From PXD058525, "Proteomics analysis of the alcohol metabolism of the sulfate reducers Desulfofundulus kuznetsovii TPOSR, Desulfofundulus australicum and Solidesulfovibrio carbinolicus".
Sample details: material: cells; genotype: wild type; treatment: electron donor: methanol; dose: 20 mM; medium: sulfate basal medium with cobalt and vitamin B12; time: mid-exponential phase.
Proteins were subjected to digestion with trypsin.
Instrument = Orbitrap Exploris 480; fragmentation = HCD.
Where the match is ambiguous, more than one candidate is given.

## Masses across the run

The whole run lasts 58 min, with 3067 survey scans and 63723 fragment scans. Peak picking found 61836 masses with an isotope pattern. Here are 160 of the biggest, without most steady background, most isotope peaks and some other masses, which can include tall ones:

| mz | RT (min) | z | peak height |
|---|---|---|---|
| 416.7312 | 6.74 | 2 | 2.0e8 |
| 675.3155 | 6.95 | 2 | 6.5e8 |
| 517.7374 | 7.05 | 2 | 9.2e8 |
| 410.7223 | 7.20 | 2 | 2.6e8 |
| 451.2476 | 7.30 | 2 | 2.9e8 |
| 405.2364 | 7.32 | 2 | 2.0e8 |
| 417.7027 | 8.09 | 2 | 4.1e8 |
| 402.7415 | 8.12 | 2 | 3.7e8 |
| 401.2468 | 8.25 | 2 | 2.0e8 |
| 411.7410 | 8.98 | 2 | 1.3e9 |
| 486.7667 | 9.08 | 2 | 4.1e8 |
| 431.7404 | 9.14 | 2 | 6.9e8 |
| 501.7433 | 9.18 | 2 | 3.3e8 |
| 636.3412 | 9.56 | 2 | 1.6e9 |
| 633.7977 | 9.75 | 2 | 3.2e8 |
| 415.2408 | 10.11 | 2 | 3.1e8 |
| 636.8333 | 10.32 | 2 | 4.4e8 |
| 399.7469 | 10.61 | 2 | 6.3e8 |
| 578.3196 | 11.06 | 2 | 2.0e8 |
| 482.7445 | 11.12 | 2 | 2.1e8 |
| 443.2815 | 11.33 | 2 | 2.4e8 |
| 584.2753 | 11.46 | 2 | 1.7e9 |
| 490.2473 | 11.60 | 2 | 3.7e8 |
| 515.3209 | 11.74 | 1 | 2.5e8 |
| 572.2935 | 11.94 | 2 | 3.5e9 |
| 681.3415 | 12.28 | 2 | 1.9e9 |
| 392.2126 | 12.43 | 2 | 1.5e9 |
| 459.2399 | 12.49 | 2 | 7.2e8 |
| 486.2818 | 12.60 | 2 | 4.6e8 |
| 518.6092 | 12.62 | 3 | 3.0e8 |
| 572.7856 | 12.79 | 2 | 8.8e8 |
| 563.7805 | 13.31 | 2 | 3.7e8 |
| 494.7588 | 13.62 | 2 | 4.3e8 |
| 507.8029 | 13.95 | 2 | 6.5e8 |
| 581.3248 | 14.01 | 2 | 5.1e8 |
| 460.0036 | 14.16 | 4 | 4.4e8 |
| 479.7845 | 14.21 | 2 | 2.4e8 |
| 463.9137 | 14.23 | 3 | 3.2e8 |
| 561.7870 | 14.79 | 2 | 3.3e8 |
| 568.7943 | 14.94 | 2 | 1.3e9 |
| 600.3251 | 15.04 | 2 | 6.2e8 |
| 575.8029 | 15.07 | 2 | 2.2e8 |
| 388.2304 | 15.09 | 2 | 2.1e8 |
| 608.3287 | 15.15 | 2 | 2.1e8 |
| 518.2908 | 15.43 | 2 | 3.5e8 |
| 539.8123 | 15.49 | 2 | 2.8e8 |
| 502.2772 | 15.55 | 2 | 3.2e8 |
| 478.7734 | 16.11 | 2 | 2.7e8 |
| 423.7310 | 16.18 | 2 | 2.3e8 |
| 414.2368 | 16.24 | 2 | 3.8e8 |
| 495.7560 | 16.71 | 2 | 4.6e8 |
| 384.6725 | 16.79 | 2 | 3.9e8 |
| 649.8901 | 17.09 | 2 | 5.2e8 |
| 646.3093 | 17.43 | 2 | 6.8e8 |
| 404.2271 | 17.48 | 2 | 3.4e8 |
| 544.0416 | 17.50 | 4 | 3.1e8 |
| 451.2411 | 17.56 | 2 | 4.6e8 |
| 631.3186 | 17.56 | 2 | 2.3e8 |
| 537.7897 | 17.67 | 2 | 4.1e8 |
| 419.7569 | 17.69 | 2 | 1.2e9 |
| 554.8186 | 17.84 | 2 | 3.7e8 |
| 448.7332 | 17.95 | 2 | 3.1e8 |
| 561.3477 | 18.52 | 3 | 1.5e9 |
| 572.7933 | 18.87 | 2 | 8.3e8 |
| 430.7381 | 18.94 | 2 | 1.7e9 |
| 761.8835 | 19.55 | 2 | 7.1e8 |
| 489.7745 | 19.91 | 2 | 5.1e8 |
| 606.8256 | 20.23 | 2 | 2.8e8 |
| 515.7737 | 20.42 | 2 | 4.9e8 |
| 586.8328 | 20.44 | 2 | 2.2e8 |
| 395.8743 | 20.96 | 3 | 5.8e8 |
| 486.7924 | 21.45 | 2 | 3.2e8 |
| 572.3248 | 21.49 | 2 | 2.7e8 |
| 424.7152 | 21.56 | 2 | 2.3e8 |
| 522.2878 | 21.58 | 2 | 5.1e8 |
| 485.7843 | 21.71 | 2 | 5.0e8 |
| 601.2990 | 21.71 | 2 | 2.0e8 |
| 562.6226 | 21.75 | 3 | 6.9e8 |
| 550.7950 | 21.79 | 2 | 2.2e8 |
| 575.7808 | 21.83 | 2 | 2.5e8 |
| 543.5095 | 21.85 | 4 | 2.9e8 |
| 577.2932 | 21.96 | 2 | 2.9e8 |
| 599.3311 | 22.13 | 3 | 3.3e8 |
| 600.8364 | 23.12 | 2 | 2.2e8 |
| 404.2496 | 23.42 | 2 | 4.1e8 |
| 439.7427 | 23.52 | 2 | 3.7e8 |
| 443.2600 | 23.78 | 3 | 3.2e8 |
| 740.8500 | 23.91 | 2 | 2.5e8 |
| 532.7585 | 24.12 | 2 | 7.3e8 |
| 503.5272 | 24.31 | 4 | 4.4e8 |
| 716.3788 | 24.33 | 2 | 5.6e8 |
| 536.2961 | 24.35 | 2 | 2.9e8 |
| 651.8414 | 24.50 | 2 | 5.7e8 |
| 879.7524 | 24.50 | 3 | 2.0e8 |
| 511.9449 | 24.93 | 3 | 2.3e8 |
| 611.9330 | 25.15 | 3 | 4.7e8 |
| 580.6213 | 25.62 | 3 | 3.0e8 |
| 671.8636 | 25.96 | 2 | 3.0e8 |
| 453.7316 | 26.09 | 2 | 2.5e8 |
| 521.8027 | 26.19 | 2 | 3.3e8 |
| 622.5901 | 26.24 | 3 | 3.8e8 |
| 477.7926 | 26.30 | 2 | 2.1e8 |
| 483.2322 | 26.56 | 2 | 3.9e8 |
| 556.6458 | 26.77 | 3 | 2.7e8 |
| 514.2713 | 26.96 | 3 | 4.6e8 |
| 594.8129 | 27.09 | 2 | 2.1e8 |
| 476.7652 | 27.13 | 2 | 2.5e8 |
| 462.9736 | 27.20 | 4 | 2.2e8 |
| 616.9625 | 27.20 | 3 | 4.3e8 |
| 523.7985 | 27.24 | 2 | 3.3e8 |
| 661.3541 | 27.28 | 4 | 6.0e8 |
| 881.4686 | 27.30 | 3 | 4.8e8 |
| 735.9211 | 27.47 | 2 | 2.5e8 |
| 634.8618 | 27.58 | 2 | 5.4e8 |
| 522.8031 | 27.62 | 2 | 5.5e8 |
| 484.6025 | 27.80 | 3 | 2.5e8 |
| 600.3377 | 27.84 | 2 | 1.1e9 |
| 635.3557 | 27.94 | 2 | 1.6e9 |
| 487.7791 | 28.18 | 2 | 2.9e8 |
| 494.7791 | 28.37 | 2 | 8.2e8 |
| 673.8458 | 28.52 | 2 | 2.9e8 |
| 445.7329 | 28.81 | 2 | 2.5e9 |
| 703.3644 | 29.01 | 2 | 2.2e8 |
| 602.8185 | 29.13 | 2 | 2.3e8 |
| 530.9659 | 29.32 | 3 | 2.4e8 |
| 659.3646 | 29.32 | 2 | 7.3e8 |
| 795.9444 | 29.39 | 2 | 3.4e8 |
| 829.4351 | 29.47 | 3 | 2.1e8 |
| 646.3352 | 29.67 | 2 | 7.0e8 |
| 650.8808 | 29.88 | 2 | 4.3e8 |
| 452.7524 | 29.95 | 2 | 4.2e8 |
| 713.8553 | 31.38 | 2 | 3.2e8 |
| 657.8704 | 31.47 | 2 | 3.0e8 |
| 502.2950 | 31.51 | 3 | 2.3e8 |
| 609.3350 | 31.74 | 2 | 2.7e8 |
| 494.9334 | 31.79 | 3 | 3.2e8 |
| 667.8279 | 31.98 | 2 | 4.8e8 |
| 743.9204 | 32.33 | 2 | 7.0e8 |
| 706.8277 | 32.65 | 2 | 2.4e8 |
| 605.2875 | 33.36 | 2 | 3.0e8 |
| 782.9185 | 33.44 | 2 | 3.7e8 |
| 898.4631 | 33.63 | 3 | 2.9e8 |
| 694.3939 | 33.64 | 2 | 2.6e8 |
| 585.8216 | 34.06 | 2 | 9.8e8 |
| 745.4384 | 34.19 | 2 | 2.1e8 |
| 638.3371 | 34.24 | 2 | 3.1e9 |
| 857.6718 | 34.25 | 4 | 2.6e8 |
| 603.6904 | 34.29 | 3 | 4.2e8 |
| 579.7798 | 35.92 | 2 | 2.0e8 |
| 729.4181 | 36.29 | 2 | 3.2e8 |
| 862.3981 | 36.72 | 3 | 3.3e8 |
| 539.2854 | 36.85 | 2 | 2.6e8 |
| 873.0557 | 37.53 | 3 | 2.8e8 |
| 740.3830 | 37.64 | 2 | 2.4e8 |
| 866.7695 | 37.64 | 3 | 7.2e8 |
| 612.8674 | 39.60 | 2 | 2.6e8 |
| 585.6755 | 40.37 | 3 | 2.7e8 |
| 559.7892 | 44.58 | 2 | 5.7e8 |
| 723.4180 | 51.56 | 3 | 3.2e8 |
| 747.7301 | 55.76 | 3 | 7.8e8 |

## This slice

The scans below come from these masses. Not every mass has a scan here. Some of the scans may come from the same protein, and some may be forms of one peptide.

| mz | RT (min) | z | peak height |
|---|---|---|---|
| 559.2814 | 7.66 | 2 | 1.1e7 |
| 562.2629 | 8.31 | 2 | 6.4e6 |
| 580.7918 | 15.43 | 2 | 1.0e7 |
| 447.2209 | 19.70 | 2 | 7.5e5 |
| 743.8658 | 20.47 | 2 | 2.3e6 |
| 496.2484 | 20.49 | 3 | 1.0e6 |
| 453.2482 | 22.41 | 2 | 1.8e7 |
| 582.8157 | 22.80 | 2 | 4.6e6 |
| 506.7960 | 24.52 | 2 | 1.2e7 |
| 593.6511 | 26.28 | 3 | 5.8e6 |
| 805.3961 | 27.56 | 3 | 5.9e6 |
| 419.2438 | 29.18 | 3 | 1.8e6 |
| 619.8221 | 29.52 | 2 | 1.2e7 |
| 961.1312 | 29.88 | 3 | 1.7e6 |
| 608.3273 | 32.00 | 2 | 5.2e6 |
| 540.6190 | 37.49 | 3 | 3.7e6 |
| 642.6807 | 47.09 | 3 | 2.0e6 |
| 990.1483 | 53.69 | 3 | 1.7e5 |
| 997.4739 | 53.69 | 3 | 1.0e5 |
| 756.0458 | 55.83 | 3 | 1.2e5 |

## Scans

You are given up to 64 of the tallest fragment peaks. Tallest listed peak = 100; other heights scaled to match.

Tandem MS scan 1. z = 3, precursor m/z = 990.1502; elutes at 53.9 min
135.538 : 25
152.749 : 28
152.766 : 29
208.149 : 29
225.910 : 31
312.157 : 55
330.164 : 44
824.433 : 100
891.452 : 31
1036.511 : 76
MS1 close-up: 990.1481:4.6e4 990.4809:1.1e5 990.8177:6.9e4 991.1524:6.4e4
Labelled peaks: 312.157 -> b3-18, 330.164 -> b3, 824.433 -> y6, 1036.511 -> y8
Best match: DTIVPWPDPAATGFTFSEPDPELFYR [60%]; another sequence or form [40%]
Protein: Glycogen synthase (glgA, A0A4P6HKG6, Solidesulfovibrio carbinolicus), if the peptide is right

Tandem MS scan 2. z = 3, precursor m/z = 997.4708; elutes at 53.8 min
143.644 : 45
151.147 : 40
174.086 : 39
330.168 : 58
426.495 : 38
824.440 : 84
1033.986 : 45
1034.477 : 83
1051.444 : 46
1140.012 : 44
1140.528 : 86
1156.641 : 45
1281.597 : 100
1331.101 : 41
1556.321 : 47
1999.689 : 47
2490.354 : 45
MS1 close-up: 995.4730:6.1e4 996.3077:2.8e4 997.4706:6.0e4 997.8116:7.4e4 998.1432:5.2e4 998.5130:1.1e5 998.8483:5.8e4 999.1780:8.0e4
Labelled peaks: 330.168 -> b3, 824.440 -> y6, 1033.986 -> y18^2, 1140.012 -> y20^2, 1281.597 -> y22^2, 1331.101 -> y23^2
Best match: DTIVPWPDPAATGFTFSEPDPELFYR + a sodium ion in place of a proton (+21.982 Da) (site open) [40%]; another sequence or form [60%]
Protein: Glycogen synthase (glgA, A0A4P6HKG6, Solidesulfovibrio carbinolicus), if the peptide is right

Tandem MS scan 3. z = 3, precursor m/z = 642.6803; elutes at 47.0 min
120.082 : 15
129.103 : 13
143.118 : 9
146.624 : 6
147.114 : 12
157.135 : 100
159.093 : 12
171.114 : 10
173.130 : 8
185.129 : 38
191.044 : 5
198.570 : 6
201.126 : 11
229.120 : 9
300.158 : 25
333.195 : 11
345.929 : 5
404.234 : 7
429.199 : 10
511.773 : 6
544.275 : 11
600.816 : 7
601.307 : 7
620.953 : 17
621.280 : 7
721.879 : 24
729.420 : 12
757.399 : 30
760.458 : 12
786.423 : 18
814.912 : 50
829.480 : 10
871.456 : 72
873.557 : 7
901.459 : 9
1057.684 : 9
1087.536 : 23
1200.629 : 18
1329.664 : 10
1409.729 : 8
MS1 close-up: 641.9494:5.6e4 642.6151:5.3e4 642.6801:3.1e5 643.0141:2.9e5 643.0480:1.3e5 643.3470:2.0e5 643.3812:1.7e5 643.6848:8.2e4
Labelled peaks: 129.103 -> y1-18, 147.114 -> y1, 157.135 -> a2, 159.093 -> immonium W, 185.129 -> b2, 201.126 -> int(LD-28), 229.120 -> int(LD), 300.158 -> int(LDA), 333.195 -> y2, 404.234 -> y3, 429.199 -> int(DALE), 544.275 -> y8^2, 600.816 -> y9^2, 721.879 -> y11^2, 757.399 -> y12^2, 786.423 -> y6, 814.912 -> y13^2, 871.456 -> y14^2, 901.459 -> y7, 1087.536 -> y8, 1200.629 -> y9, 1329.664 -> y10
Best match: AILDALELWDRPEAWK [99%]
Protein: Glycogen synthase (glgA, A0A4P6HKG6, Solidesulfovibrio carbinolicus)

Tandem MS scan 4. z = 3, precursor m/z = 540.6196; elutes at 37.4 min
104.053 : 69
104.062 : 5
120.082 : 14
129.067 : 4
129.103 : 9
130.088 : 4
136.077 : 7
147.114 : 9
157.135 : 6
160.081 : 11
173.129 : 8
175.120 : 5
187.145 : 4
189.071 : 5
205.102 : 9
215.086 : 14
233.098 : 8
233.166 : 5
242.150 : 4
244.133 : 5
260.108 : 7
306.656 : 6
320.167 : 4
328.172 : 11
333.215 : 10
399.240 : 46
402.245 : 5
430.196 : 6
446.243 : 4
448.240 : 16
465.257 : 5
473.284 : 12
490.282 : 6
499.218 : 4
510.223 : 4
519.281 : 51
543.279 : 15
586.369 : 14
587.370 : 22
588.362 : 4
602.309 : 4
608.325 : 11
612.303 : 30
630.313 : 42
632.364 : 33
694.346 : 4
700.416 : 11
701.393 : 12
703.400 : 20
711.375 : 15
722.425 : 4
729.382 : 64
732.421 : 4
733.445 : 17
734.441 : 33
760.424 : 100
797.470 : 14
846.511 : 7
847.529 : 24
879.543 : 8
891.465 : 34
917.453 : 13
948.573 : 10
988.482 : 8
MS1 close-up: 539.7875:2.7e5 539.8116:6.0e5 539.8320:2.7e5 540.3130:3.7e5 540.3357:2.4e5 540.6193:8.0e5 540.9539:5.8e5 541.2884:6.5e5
Labelled peaks: 104.053 -> immonium M, 129.067 -> int(GA), 129.103 -> y1-18, 130.088 -> y1-17, 147.114 -> y1, 189.071 -> int(MG), 242.150 -> int(GAL), 244.133 -> b2, 260.108 -> int(MGA), 306.656 -> b6-18^2, 333.215 -> y3, 430.196 -> b4, 448.240 -> y4, 519.281 -> y5, 543.279 -> b5, 612.303 -> b6-18, 630.313 -> b6, 632.364 -> y6, 703.400 -> y7, 711.375 -> b7-18, 729.382 -> b7, 760.424 -> y8, 891.465 -> y9, 917.453 -> b9, 988.482 -> b10
Best match: KDDALSVMGALADSVK [99%]
Protein: Chemotaxis protein CheW (C3Y92_08825, A0A4V0YQS5, Solidesulfovibrio carbinolicus)
Further peaks fit a co-eluting peptide: MTLFIALNR, charge 2, m/z 539.81; its peaks: 175.120 -> y1, 233.098 -> b2, 402.245 -> y3, 473.284 -> y4, 586.369 -> y5, 733.445 -> y6

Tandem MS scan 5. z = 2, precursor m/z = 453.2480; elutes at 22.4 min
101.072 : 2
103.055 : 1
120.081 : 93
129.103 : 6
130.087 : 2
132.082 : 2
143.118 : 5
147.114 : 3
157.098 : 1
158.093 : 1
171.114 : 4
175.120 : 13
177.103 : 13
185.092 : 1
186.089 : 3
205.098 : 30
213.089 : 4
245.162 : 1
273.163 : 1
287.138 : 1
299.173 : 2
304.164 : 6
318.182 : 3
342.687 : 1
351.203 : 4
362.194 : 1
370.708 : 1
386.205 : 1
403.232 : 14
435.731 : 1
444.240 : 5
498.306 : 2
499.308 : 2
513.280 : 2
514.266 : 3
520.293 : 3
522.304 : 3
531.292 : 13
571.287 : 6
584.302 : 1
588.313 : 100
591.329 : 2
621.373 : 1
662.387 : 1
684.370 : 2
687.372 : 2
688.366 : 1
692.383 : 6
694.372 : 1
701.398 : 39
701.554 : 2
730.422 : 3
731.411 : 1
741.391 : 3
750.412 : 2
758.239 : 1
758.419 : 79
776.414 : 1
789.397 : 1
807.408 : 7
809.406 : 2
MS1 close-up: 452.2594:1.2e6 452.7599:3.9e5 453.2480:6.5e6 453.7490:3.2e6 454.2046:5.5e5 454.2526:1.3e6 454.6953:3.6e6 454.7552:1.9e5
Labelled peaks: 101.072 -> immonium Q, 120.081 -> immonium F, 143.118 -> int(GL-28), 158.093 -> y1-17, 171.114 -> int(GL), 175.120 -> y1, 177.103 -> a2, 186.089 -> int(GQ), 205.098 -> b2, 287.138 -> y2-17, 299.173 -> int(LGQ), 304.164 -> y2, 318.182 -> b3, 342.687 -> y6-17^2, 351.203 -> y6^2, 370.708 -> y7-18^2, 386.205 -> y3-17, 403.232 -> y3, 444.240 -> precursor-18^2, 513.280 -> y4-18, 514.266 -> y4-17, 531.292 -> y4, 571.287 -> y5-17, 588.313 -> y5, 684.370 -> y6-17, 701.398 -> y6, 741.391 -> y7-17, 758.419 -> y7
Best match: FGLGQVER [99%]
Protein: Chemotaxis protein CheW (C3Y92_08825, A0A4V0YQS5, Solidesulfovibrio carbinolicus)

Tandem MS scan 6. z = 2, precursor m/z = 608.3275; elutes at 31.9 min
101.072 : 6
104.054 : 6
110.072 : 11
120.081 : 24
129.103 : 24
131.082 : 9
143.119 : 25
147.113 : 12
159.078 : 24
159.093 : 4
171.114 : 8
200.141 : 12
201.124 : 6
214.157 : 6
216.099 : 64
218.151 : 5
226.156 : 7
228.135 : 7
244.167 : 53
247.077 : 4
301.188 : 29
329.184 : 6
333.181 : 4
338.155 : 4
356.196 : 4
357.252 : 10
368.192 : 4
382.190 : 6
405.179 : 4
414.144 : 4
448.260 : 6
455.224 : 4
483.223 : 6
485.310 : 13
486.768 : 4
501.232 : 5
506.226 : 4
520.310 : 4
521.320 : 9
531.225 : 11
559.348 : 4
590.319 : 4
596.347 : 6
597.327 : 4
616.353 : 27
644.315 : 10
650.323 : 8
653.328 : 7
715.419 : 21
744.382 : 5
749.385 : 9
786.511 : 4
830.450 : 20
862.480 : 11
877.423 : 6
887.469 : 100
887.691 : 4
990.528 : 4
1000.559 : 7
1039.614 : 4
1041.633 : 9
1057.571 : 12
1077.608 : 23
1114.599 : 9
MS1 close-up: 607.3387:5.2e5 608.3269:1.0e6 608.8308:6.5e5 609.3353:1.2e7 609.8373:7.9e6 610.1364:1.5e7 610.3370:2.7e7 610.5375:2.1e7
Labelled peaks: 104.054 -> immonium M, 129.103 -> y1-18, 131.082 -> a2, 143.119 -> int(GL-28), 147.113 -> y1, 159.078 -> b2, 171.114 -> int(GL), 216.099 -> b3, 226.156 -> y2-18, 228.135 -> int(GGL), 244.167 -> y2, 301.188 -> a4, 329.184 -> b4, 357.252 -> y3, 368.192 -> b5-18, 483.223 -> b6-18, 485.310 -> y5, 501.232 -> b6, 616.353 -> y6, 715.419 -> y7, 830.450 -> y8, 887.469 -> y9, 1000.559 -> y10, 1057.571 -> y11, 1114.599 -> y12
Best match: TGGLGDVMGALPK [99%]
Protein: Glycogen synthase (glgA, A0A4P6HKG6, Solidesulfovibrio carbinolicus)

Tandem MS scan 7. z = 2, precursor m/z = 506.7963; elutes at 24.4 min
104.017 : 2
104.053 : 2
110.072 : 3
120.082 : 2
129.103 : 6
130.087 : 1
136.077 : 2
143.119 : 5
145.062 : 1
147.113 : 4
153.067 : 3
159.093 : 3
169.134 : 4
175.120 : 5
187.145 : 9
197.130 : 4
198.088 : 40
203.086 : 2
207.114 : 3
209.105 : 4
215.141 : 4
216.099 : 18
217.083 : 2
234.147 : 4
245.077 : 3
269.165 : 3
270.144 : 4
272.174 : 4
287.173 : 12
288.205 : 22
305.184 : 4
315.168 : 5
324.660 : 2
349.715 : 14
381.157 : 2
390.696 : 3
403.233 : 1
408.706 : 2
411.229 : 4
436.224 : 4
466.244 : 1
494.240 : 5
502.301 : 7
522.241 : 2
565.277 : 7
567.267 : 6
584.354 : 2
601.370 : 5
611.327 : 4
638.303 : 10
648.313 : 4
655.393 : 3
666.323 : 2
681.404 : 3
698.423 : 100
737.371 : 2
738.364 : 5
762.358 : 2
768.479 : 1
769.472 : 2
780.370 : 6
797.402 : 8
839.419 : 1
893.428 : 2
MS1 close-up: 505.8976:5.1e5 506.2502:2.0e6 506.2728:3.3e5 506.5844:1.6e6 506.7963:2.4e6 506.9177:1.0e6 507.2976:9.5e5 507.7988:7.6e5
Labelled peaks: 145.062 -> b2, 169.134 -> int(VP-28), 175.120 -> y1, 197.130 -> int(VP), 198.088 -> b3-18, 216.099 -> b3, 287.173 -> a4, 288.205 -> y2, 315.168 -> b4, 349.715 -> y6^2, 403.233 -> y3, 411.229 -> int(PVVD), 502.301 -> y4, 601.370 -> y5, 681.404 -> y6-17, 698.423 -> y6
Best match: GSAVPVVDLR [99%]
Protein: Chemotaxis protein CheW (C3Y92_08825, A0A4V0YQS5, Solidesulfovibrio carbinolicus)
Further peaks fit a co-eluting peptide: AHGDLATNVAMMASK, charge 3, m/z 506.25; its peaks: 147.113 -> y1, 209.105 -> b2, 234.147 -> y2, 305.184 -> y3, 381.157 -> b4, 436.224 -> y4, 494.240 -> b5, 565.277 -> b6, 567.267 -> y5, 638.303 -> y6, 666.323 -> b7, 737.371 -> y7, 780.370 -> b8

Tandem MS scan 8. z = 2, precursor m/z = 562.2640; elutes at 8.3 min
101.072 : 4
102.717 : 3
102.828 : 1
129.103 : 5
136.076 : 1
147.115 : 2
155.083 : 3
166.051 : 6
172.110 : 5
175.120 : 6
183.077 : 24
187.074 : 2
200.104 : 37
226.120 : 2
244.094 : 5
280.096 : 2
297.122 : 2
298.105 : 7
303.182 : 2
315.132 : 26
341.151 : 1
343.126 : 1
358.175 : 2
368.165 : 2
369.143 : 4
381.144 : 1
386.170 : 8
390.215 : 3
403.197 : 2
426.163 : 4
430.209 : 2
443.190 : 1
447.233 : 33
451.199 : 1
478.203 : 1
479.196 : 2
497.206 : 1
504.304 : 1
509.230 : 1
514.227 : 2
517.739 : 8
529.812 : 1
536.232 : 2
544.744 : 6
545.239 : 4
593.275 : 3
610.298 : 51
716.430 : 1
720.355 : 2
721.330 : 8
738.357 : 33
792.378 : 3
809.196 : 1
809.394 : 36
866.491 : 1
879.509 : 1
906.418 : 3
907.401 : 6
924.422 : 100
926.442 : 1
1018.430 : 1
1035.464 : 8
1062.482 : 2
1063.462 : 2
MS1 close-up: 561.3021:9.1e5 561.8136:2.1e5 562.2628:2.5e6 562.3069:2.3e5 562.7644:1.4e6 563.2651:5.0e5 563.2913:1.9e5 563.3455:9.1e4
Labelled peaks: 101.072 -> immonium Q, 136.076 -> immonium Y, 172.110 -> a2, 175.120 -> y1, 183.077 -> b2-17, 187.074 -> int(DA), 200.104 -> b2, 244.094 -> int(QD), 297.122 -> b3-18, 298.105 -> b3-17, 303.182 -> y2, 315.132 -> b3, 358.175 -> a4, 369.143 -> b4-17, 386.170 -> b4, 390.215 -> y3, 430.209 -> y4-17, 443.190 -> int(QDAQ), 447.233 -> y4, 497.206 -> b5-17, 514.227 -> b5, 517.739 -> y9-18^2, 593.275 -> y5-17, 610.298 -> y5, 721.330 -> y6-17, 738.357 -> y6, 809.394 -> y7, 906.418 -> y8-18, 907.401 -> y8-17, 924.422 -> y8, 1035.464 -> y9-17
Best match: AQDAQYGSQR [99%]
Protein: Chemotaxis protein CheW (C3Y92_08825, A0A4V0YQS5, Solidesulfovibrio carbinolicus)

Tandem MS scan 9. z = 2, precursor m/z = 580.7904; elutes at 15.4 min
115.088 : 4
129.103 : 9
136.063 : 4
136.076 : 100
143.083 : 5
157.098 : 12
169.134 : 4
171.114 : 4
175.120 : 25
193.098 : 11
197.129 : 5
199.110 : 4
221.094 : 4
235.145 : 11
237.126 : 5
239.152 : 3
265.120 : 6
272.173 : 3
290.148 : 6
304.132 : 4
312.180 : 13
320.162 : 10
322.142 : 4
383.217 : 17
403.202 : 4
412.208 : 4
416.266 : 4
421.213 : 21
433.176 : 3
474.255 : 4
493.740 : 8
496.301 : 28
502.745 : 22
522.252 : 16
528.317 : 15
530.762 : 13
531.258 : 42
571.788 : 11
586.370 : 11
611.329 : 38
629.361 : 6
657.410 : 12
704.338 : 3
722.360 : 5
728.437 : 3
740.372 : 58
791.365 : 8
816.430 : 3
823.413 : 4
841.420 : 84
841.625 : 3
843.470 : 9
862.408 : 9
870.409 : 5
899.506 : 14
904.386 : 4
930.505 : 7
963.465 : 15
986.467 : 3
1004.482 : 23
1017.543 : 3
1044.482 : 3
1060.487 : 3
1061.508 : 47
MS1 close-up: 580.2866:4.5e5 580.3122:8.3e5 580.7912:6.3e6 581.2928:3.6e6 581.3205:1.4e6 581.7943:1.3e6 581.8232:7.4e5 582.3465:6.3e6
Labelled peaks: 129.103 -> a2, 136.076 -> immonium Y, 157.098 -> b2, 175.120 -> y1, 193.098 -> int(GY-28), 221.094 -> int(GY), 237.126 -> int(YT-28), 265.120 -> int(YT), 304.132 -> int(GYT-18), 312.180 -> y2, 320.162 -> b3, 322.142 -> int(GYT), 383.217 -> y3, 403.202 -> b4-18, 412.208 -> y7-18^2, 421.213 -> b4, 493.740 -> b9^2, 496.301 -> y4, 502.745 -> y8^2, 522.252 -> y9-18^2, 531.258 -> y9^2, 571.788 -> precursor-18^2, 611.329 -> y5, 722.360 -> y6-18, 740.372 -> y6, 823.413 -> y7-18, 841.420 -> y7, 986.467 -> b9, 1004.482 -> y8, 1044.482 -> y9-17, 1061.508 -> y9
Best match: VGYTEDLAHR [99%]
Protein: Glycogen synthase (glgA, A0A4P6HKG6, Solidesulfovibrio carbinolicus)
Further peaks fit a co-eluting peptide: AASSGEAGIAAVR, charge 2, m/z 580.31; its peaks: 143.083 -> b2, 416.266 -> y4, 586.370 -> y6, 657.410 -> y7, 843.470 -> y9, 930.505 -> y10, 1017.543 -> y11

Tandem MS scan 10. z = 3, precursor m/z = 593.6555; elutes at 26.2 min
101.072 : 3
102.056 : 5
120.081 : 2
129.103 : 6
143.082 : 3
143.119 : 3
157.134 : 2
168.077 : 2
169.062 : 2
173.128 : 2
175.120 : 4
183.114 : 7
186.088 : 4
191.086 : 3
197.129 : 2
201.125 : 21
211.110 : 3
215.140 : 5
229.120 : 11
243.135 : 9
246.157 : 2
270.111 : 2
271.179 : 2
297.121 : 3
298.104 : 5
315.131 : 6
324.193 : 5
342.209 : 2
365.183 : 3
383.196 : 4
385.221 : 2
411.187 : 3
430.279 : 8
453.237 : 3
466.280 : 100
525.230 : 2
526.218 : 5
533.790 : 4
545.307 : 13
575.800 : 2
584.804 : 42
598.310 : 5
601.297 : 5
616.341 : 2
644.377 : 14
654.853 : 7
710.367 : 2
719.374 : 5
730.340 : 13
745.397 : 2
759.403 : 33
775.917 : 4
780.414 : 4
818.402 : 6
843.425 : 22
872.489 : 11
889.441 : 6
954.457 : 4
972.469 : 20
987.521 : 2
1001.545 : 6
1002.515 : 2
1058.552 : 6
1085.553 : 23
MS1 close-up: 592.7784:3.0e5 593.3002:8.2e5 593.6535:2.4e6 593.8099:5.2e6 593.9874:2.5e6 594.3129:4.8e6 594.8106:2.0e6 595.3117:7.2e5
Labelled peaks: 102.056 -> a1, 175.120 -> y1, 201.125 -> a2, 211.110 -> b2-18, 229.120 -> b2, 324.193 -> b3-18, 385.221 -> int(DRI), 453.237 -> b4-18, 466.280 -> y4, 533.790 -> y9^2, 598.310 -> y10^2, 654.853 -> y11^2, 710.367 -> y12-18^2, 719.374 -> y12^2, 775.917 -> y13^2, 1085.553 -> b9
Best match: EVLELETDRIDPPPR [90%]
Protein: Chemotaxis protein CheW (C3Y92_08825, A0A4V0YQS5, Solidesulfovibrio carbinolicus)
Further peaks fit a co-eluting peptide: QGEIDVDALAR, charge 2, m/z 593.81; its peaks: 186.088 -> b2, 246.157 -> y2, 315.131 -> b3, 430.279 -> y4, 545.307 -> y5, 644.377 -> y6, 759.403 -> y7, 872.489 -> y8, 1058.552 -> y10

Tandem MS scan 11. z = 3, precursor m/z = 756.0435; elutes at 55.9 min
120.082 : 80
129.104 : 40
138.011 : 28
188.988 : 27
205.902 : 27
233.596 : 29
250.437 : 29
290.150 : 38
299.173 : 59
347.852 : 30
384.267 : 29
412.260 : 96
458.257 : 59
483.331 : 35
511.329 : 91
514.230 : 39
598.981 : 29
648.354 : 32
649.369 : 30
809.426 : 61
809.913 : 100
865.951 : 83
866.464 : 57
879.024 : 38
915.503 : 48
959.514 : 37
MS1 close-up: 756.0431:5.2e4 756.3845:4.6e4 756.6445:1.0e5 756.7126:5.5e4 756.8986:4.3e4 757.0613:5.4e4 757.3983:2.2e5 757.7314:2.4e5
Labelled peaks: no ion series assigned
Best match: unassigned

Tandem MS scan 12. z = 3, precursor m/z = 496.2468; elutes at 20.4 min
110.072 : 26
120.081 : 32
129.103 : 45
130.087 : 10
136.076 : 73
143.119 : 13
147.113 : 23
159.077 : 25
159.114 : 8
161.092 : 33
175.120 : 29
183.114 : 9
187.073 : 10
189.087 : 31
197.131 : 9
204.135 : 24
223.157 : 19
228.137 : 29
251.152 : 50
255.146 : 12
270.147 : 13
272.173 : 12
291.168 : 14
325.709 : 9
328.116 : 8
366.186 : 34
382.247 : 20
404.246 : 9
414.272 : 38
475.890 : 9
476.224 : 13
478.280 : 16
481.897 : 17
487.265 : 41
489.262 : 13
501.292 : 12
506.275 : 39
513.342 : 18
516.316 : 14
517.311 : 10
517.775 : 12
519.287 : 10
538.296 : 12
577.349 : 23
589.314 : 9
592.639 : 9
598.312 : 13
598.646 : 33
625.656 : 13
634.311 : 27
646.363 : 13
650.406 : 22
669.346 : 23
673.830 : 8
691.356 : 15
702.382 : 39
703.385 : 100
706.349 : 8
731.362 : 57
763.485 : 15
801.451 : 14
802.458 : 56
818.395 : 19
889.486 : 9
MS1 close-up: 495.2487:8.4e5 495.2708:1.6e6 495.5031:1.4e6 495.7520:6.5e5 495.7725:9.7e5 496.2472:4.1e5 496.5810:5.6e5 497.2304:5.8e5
Labelled peaks: 110.072 -> immonium H, 129.103 -> y1-18, 130.087 -> y1-17, 136.076 -> immonium Y, 147.113 -> y1, 204.135 -> y2, 223.157 -> a2, 251.152 -> b2, 291.168 -> y3, 328.116 -> int(PDD), 366.186 -> y7^2, 506.275 -> b5, 519.287 -> y5, 634.311 -> y6, 669.346 -> b6, 731.362 -> y7, 818.395 -> y8
Best match: HLPSAYSPDDLSGK [99%]
Protein: Glycogen synthase (glgA, A0A4P6HKG6, Solidesulfovibrio carbinolicus)
Further peaks fit a co-eluting peptide: AGVLHVPLGK, charge 2, m/z 495.81; its peaks: 228.137 -> b3, 414.272 -> y4, 478.280 -> b5, 513.342 -> y5, 577.349 -> b6, 650.406 -> y6, 763.485 -> y7

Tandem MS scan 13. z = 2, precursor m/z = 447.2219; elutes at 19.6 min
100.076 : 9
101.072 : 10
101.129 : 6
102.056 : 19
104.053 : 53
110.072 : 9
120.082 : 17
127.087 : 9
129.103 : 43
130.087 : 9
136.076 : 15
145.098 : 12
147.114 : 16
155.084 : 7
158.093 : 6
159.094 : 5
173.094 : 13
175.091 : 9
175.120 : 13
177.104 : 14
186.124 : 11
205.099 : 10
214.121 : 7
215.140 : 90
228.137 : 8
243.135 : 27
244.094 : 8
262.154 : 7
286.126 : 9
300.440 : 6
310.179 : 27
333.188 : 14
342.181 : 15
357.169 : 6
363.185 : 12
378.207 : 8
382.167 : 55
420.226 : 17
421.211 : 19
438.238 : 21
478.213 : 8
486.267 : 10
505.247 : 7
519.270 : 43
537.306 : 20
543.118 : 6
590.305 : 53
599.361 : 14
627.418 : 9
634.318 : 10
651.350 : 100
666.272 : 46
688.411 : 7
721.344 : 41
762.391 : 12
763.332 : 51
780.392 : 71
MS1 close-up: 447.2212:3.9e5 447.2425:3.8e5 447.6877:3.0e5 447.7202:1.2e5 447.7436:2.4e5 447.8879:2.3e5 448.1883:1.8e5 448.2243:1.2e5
Labelled peaks: 104.053 -> immonium M, 145.098 -> a2, 155.084 -> b2-18, 158.093 -> y1-17, 159.094 -> immonium W, 173.094 -> b2, 175.120 -> y1, 262.154 -> y2, 286.126 -> b3-18, 333.188 -> y3, 519.270 -> y4, 590.305 -> y5, 721.344 -> y6
Best match: ATMAWASR [99%]
Protein: Glycogen synthase (glgA, A0A4P6HKG6, Solidesulfovibrio carbinolicus)
Further peaks fit a co-eluting peptide: MPGMDGMR, charge 2, m/z 447.69; its peaks: 363.185 -> y3, 478.213 -> y4, 666.272 -> y6, 763.332 -> y7

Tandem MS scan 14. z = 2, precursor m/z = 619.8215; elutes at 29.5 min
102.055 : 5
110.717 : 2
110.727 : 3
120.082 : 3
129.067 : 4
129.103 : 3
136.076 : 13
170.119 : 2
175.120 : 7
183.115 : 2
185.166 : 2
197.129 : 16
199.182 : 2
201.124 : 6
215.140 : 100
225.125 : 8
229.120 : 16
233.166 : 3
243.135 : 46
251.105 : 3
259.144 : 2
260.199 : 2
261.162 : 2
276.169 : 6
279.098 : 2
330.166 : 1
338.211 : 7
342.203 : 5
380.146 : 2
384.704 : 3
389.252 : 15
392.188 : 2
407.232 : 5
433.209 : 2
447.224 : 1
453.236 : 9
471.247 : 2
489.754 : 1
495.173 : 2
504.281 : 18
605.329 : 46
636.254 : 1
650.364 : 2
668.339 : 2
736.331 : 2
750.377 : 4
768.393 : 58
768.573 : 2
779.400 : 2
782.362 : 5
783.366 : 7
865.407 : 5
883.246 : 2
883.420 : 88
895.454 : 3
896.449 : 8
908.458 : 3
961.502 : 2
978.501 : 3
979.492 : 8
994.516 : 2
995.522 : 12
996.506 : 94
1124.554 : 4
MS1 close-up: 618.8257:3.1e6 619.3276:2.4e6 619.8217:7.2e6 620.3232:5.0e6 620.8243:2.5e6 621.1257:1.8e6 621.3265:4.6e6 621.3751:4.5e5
Labelled peaks: 102.055 -> a1, 136.076 -> immonium Y, 175.120 -> y1, 201.124 -> int(LD-28), 215.140 -> a2, 225.125 -> b2-18, 229.120 -> int(LD), 243.135 -> b2, 251.105 -> int(DY-28), 259.144 -> y2-17, 276.169 -> y2, 279.098 -> int(DY), 330.166 -> int(TDI), 338.211 -> b3-18, 342.203 -> int(ILD), 380.146 -> int(DYT), 384.704 -> y6^2, 389.252 -> y3, 433.209 -> y7-18^2, 453.236 -> b4-18, 471.247 -> b4, 489.754 -> y8-18^2, 495.173 -> int(DYTD), 504.281 -> y4, 605.329 -> y5, 750.377 -> y6-18, 768.393 -> y6, 865.407 -> y7-18, 883.420 -> y7, 978.501 -> y8-18, 996.506 -> y8
Best match: EILDYTDITR [99%]
Protein: Chemotaxis protein CheW (C3Y92_08825, A0A4V0YQS5, Solidesulfovibrio carbinolicus)

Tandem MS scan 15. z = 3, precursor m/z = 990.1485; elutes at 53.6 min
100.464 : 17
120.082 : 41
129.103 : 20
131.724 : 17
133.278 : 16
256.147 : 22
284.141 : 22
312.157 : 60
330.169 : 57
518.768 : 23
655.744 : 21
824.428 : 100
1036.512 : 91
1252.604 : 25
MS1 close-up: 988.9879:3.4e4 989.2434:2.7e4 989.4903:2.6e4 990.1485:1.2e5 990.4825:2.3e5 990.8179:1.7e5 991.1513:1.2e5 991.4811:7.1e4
Labelled peaks: 120.082 -> immonium F, 256.147 -> int(PW-28), 284.141 -> int(PW), 312.157 -> b3-18, 330.169 -> b3, 518.768 -> y8^2, 824.428 -> y6, 1036.512 -> y8, 1252.604 -> y10
Best match: DTIVPWPDPAATGFTFSEPDPELFYR [60%]; another sequence or form [40%]
Protein: Glycogen synthase (glgA, A0A4P6HKG6, Solidesulfovibrio carbinolicus), if the peptide is right

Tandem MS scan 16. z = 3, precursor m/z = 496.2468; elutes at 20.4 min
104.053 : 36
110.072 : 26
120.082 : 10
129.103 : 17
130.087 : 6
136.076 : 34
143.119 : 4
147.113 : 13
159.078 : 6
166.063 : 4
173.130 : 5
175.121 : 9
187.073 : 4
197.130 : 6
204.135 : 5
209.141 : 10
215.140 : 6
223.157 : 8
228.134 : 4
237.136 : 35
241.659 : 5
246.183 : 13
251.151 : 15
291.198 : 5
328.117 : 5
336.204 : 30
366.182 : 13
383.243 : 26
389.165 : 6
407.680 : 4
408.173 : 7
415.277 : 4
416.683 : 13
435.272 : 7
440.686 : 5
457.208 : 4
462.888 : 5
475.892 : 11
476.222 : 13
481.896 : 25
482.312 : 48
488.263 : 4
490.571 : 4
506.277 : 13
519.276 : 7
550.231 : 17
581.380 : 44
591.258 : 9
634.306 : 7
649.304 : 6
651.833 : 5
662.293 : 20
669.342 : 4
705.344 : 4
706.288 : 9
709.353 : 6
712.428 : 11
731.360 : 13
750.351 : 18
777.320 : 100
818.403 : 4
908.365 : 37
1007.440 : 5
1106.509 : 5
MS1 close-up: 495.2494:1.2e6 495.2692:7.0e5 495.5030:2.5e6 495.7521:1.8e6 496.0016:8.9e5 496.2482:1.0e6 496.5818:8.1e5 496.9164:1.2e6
Same precursor as scan 12 and at about the same time. Recurring here: that scan's b6, y1, y2, y5, y6, y7, y7^2 and y8.
Labelled peaks: 110.072 -> immonium H, 129.103 -> y1-18, 130.087 -> y1-17, 136.076 -> immonium Y, 147.113 -> y1, 204.135 -> y2, 223.157 -> a2, 251.151 -> b2, 328.117 -> int(PDD), 366.182 -> y7^2, 488.263 -> b5-18, 490.571 -> precursor-17^3, 506.277 -> b5, 519.276 -> y5, 634.306 -> y6, 669.342 -> b6, 731.360 -> y7, 818.403 -> y8
Best match: HLPSAYSPDDLSGK [99%]
Protein: Glycogen synthase (glgA, A0A4P6HKG6, Solidesulfovibrio carbinolicus)

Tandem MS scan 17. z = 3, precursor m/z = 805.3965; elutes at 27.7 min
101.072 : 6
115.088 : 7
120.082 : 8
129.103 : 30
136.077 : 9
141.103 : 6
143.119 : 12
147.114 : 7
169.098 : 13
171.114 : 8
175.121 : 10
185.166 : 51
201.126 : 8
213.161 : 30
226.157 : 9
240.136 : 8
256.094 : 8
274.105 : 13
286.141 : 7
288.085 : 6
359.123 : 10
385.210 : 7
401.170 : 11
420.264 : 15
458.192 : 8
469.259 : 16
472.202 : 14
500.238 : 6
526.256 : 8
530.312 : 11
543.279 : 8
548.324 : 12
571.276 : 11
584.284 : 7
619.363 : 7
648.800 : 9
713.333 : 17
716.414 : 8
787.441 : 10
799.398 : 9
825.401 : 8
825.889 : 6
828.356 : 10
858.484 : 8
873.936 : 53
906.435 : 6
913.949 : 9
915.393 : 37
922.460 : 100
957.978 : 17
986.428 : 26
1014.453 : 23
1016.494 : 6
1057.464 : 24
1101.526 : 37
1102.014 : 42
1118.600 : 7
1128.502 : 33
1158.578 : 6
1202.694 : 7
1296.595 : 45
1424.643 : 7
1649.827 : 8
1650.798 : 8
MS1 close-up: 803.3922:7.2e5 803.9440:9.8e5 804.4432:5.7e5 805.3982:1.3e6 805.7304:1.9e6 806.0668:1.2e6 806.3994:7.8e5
Labelled peaks: 101.072 -> immonium Q, 120.082 -> immonium F, 141.103 -> int(AP-28), 143.119 -> int(LG-28), 169.098 -> int(AP), 171.114 -> int(LG), 175.121 -> y1, 185.166 -> a2, 213.161 -> b2, 226.157 -> int(PK), 240.136 -> int(PAA), 256.094 -> int(ASD-18), 274.105 -> int(ASD), 286.141 -> int(LGD), 288.085 -> int(GDD), 359.123 -> int(GDDA), 385.210 -> b4, 401.170 -> int(LGDD), 420.264 -> int(PPPK), 458.192 -> y7^2, 469.259 -> y3, 500.238 -> b5, 543.279 -> a6, 548.324 -> int(PPPKQ), 571.276 -> b6, 584.284 -> y4, 619.363 -> int(PPKQPA), 648.800 -> y12^2, 713.333 -> y5, 799.398 -> precursor-18^3, 825.401 -> y15^2, 828.356 -> y6, 873.936 -> y16^2, 913.949 -> y17-17^2, 915.393 -> y7, 922.460 -> y17^2, 957.978 -> y18^2, 986.428 -> y8, 1057.464 -> y9, 1101.526 -> y21^2, 1118.600 -> b11, 1128.502 -> y10, 1296.595 -> y12, 1424.643 -> y13
Best match: VLGDDAPPPKQPAAAASDEDFFR [99%]
Protein: Chemotaxis protein CheW (C3Y92_08825, A0A4V0YQS5, Solidesulfovibrio carbinolicus)

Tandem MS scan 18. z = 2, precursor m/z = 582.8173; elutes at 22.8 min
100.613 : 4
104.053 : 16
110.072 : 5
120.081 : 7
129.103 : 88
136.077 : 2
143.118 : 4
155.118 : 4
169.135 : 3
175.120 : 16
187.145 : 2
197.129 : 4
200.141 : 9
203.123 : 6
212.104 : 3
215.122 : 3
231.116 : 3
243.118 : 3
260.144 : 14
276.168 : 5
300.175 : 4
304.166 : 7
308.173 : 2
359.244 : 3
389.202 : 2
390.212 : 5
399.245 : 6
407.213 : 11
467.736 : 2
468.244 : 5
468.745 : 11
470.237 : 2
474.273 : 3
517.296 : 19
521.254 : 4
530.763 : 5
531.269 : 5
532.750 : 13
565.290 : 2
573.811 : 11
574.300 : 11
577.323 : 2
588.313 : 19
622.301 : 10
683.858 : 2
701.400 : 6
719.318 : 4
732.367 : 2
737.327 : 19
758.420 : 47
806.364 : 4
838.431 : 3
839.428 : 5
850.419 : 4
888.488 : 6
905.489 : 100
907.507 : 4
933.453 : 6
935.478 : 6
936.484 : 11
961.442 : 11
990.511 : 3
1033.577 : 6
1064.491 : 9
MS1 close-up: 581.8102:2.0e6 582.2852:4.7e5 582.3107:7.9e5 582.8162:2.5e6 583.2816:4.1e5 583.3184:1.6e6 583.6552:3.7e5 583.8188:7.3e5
Compared with scan 5, the neutral mass is about 259.14 Da heavier. Shared peaks include that scan's y1, y2, y5, y6 and y7. Shifted by that mass: that scan's b3 to 577.323 (b5 here).
Labelled peaks: 104.053 -> immonium M, 120.081 -> immonium F, 175.120 -> y1, 243.118 -> b2-17, 260.144 -> b2, 304.166 -> y2, 389.202 -> b3-18, 407.213 -> b3, 517.296 -> y9^2, 573.811 -> precursor-18^2, 574.300 -> precursor-17^2, 577.323 -> b5, 588.313 -> y5, 701.400 -> y6, 758.420 -> y7, 905.489 -> y8, 990.511 -> b9, 1033.577 -> y9
Best match: MKFGLGQVER [99%]
Protein: Chemotaxis protein CheW (C3Y92_08825, A0A4V0YQS5, Solidesulfovibrio carbinolicus)

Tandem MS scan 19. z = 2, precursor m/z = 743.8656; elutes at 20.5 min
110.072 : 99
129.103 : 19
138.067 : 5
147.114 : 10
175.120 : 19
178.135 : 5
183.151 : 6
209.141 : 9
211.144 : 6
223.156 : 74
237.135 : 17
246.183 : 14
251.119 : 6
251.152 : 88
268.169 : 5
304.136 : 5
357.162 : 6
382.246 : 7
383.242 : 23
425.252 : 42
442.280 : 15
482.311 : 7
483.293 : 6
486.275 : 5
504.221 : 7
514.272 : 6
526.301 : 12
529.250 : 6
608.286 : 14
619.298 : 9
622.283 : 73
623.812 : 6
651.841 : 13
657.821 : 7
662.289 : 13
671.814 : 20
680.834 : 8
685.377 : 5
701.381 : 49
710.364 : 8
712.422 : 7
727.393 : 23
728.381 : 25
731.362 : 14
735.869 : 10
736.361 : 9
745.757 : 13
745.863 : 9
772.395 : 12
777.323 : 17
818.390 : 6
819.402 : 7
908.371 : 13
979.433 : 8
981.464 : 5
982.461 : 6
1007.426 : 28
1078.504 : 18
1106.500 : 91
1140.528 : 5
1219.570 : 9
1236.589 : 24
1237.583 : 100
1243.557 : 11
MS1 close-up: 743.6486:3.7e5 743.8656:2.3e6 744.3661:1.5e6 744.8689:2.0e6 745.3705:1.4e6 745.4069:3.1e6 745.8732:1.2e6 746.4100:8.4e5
Same neutral mass as scan 12, at another charge and at about the same time. Recurring here: that scan's b2, y1, y7 and y8.
Labelled peaks: 110.072 -> immonium H, 129.103 -> y1-18, 147.114 -> y1, 223.156 -> a2, 251.152 -> b2, 731.362 -> y7, 818.390 -> y8, 981.464 -> y9, 1219.570 -> y12-17, 1236.589 -> y12
Best match: HLPSAYSPDDLSGK [90%]
Protein: Glycogen synthase (glgA, A0A4P6HKG6, Solidesulfovibrio carbinolicus)

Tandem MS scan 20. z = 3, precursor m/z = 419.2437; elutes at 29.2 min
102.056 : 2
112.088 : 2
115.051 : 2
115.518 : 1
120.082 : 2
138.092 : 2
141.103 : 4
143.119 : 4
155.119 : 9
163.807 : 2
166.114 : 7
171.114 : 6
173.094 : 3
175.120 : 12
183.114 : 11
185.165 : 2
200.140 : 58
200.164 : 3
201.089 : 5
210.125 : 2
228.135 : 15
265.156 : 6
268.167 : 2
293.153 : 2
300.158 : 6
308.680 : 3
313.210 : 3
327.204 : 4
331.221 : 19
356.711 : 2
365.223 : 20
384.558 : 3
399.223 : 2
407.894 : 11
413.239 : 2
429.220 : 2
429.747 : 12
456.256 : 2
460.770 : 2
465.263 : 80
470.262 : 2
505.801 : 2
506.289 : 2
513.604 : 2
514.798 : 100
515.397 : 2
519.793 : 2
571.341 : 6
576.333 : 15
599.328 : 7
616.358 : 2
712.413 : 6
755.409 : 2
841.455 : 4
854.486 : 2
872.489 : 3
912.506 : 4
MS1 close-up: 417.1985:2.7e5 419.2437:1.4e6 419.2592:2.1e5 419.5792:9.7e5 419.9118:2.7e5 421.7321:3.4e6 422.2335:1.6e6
Labelled peaks: 102.056 -> immonium E, 112.088 -> immonium R-17, 143.119 -> int(VA-28), 166.114 -> y2^2, 171.114 -> int(VA), 173.094 -> int(AE-28), 175.120 -> y1, 200.140 -> a2, 201.089 -> int(AE), 210.125 -> b2-18, 228.135 -> b2, 300.158 -> int(VAE), 308.680 -> y5^2, 313.210 -> y2-18, 327.204 -> b3, 331.221 -> y2, 356.711 -> y6-17^2, 365.223 -> y6^2, 399.223 -> int(LGLD), 413.239 -> precursor-18^3, 429.220 -> y3-17, 429.747 -> y7^2, 456.256 -> y8-18^2, 465.263 -> y8^2, 506.289 -> y9-17^2, 514.798 -> y9^2, 571.341 -> y10^2, 599.328 -> y5-17, 616.358 -> y5, 712.413 -> y6-17, 841.455 -> y7-17
Best match: NLVAELGLDRR [99%]
Protein: Glycogen synthase (glgA, A0A4P6HKG6, Solidesulfovibrio carbinolicus)

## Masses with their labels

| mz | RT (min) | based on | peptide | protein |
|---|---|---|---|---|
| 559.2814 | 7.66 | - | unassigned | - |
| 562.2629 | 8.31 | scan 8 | AQDAQYGSQR | Chemotaxis protein CheW (A0A4V0YQS5) |
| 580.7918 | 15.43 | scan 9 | VGYTEDLAHR | glgA |
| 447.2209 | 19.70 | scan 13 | ATMAWASR | glgA |
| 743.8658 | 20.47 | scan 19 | HLPSAYSPDDLSGK | glgA |
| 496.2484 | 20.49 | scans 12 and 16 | HLPSAYSPDDLSGK | glgA |
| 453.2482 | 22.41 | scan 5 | FGLGQVER | Chemotaxis protein CheW (A0A4V0YQS5) |
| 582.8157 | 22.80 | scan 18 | MKFGLGQVER | Chemotaxis protein CheW (A0A4V0YQS5) |
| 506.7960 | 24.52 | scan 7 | GSAVPVVDLR | Chemotaxis protein CheW (A0A4V0YQS5) |
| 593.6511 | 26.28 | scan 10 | EVLELETDRIDPPPR | Chemotaxis protein CheW (A0A4V0YQS5) |
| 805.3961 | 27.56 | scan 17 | VLGDDAPPPKQPAAAASDEDFFR | Chemotaxis protein CheW (A0A4V0YQS5) |
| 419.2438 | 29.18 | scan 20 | NLVAELGLDRR | glgA |
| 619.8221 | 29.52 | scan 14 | EILDYTDITR | Chemotaxis protein CheW (A0A4V0YQS5) |
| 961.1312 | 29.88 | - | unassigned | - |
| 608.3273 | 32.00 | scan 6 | TGGLGDVMGALPK | glgA |
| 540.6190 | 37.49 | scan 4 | KDDALSVMGALADSVK | Chemotaxis protein CheW (A0A4V0YQS5) |
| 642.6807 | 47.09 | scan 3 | AILDALELWDRPEAWK | glgA |
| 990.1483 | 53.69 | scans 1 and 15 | DTIVPWPDPAATGFTFSEPDPELFYR (uncertain) | glgA, if the peptide is right |
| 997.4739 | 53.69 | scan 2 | DTIVPWPDPAATGFTFSEPDPELFYR plus a sodium ion in place of a proton (+21.982 Da), site not determined (only a guess) | glgA, if the peptide is right |
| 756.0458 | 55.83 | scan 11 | unassigned | - |

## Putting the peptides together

- Scans 3, 6, 9, 12, 13, 16, 19 and 20: 6 peptides of Glycogen synthase (glgA, A0A4P6HKG6, Solidesulfovibrio carbinolicus). These scans cover residues 20-32, 123-130, 269-282, 288-298, 363-372 and 439-454 of its 485 residues. Scans 1, 2 and 15 may belong here too.
- Scans 4, 5, 7, 8, 10, 14, 17 and 18: 8 peptides of Chemotaxis protein CheW (C3Y92_08825, A0A4V0YQS5, Solidesulfovibrio carbinolicus). These scans cover residues 2-11, 31-40, 56-75, 88-118 and 159-181 of its 181 residues.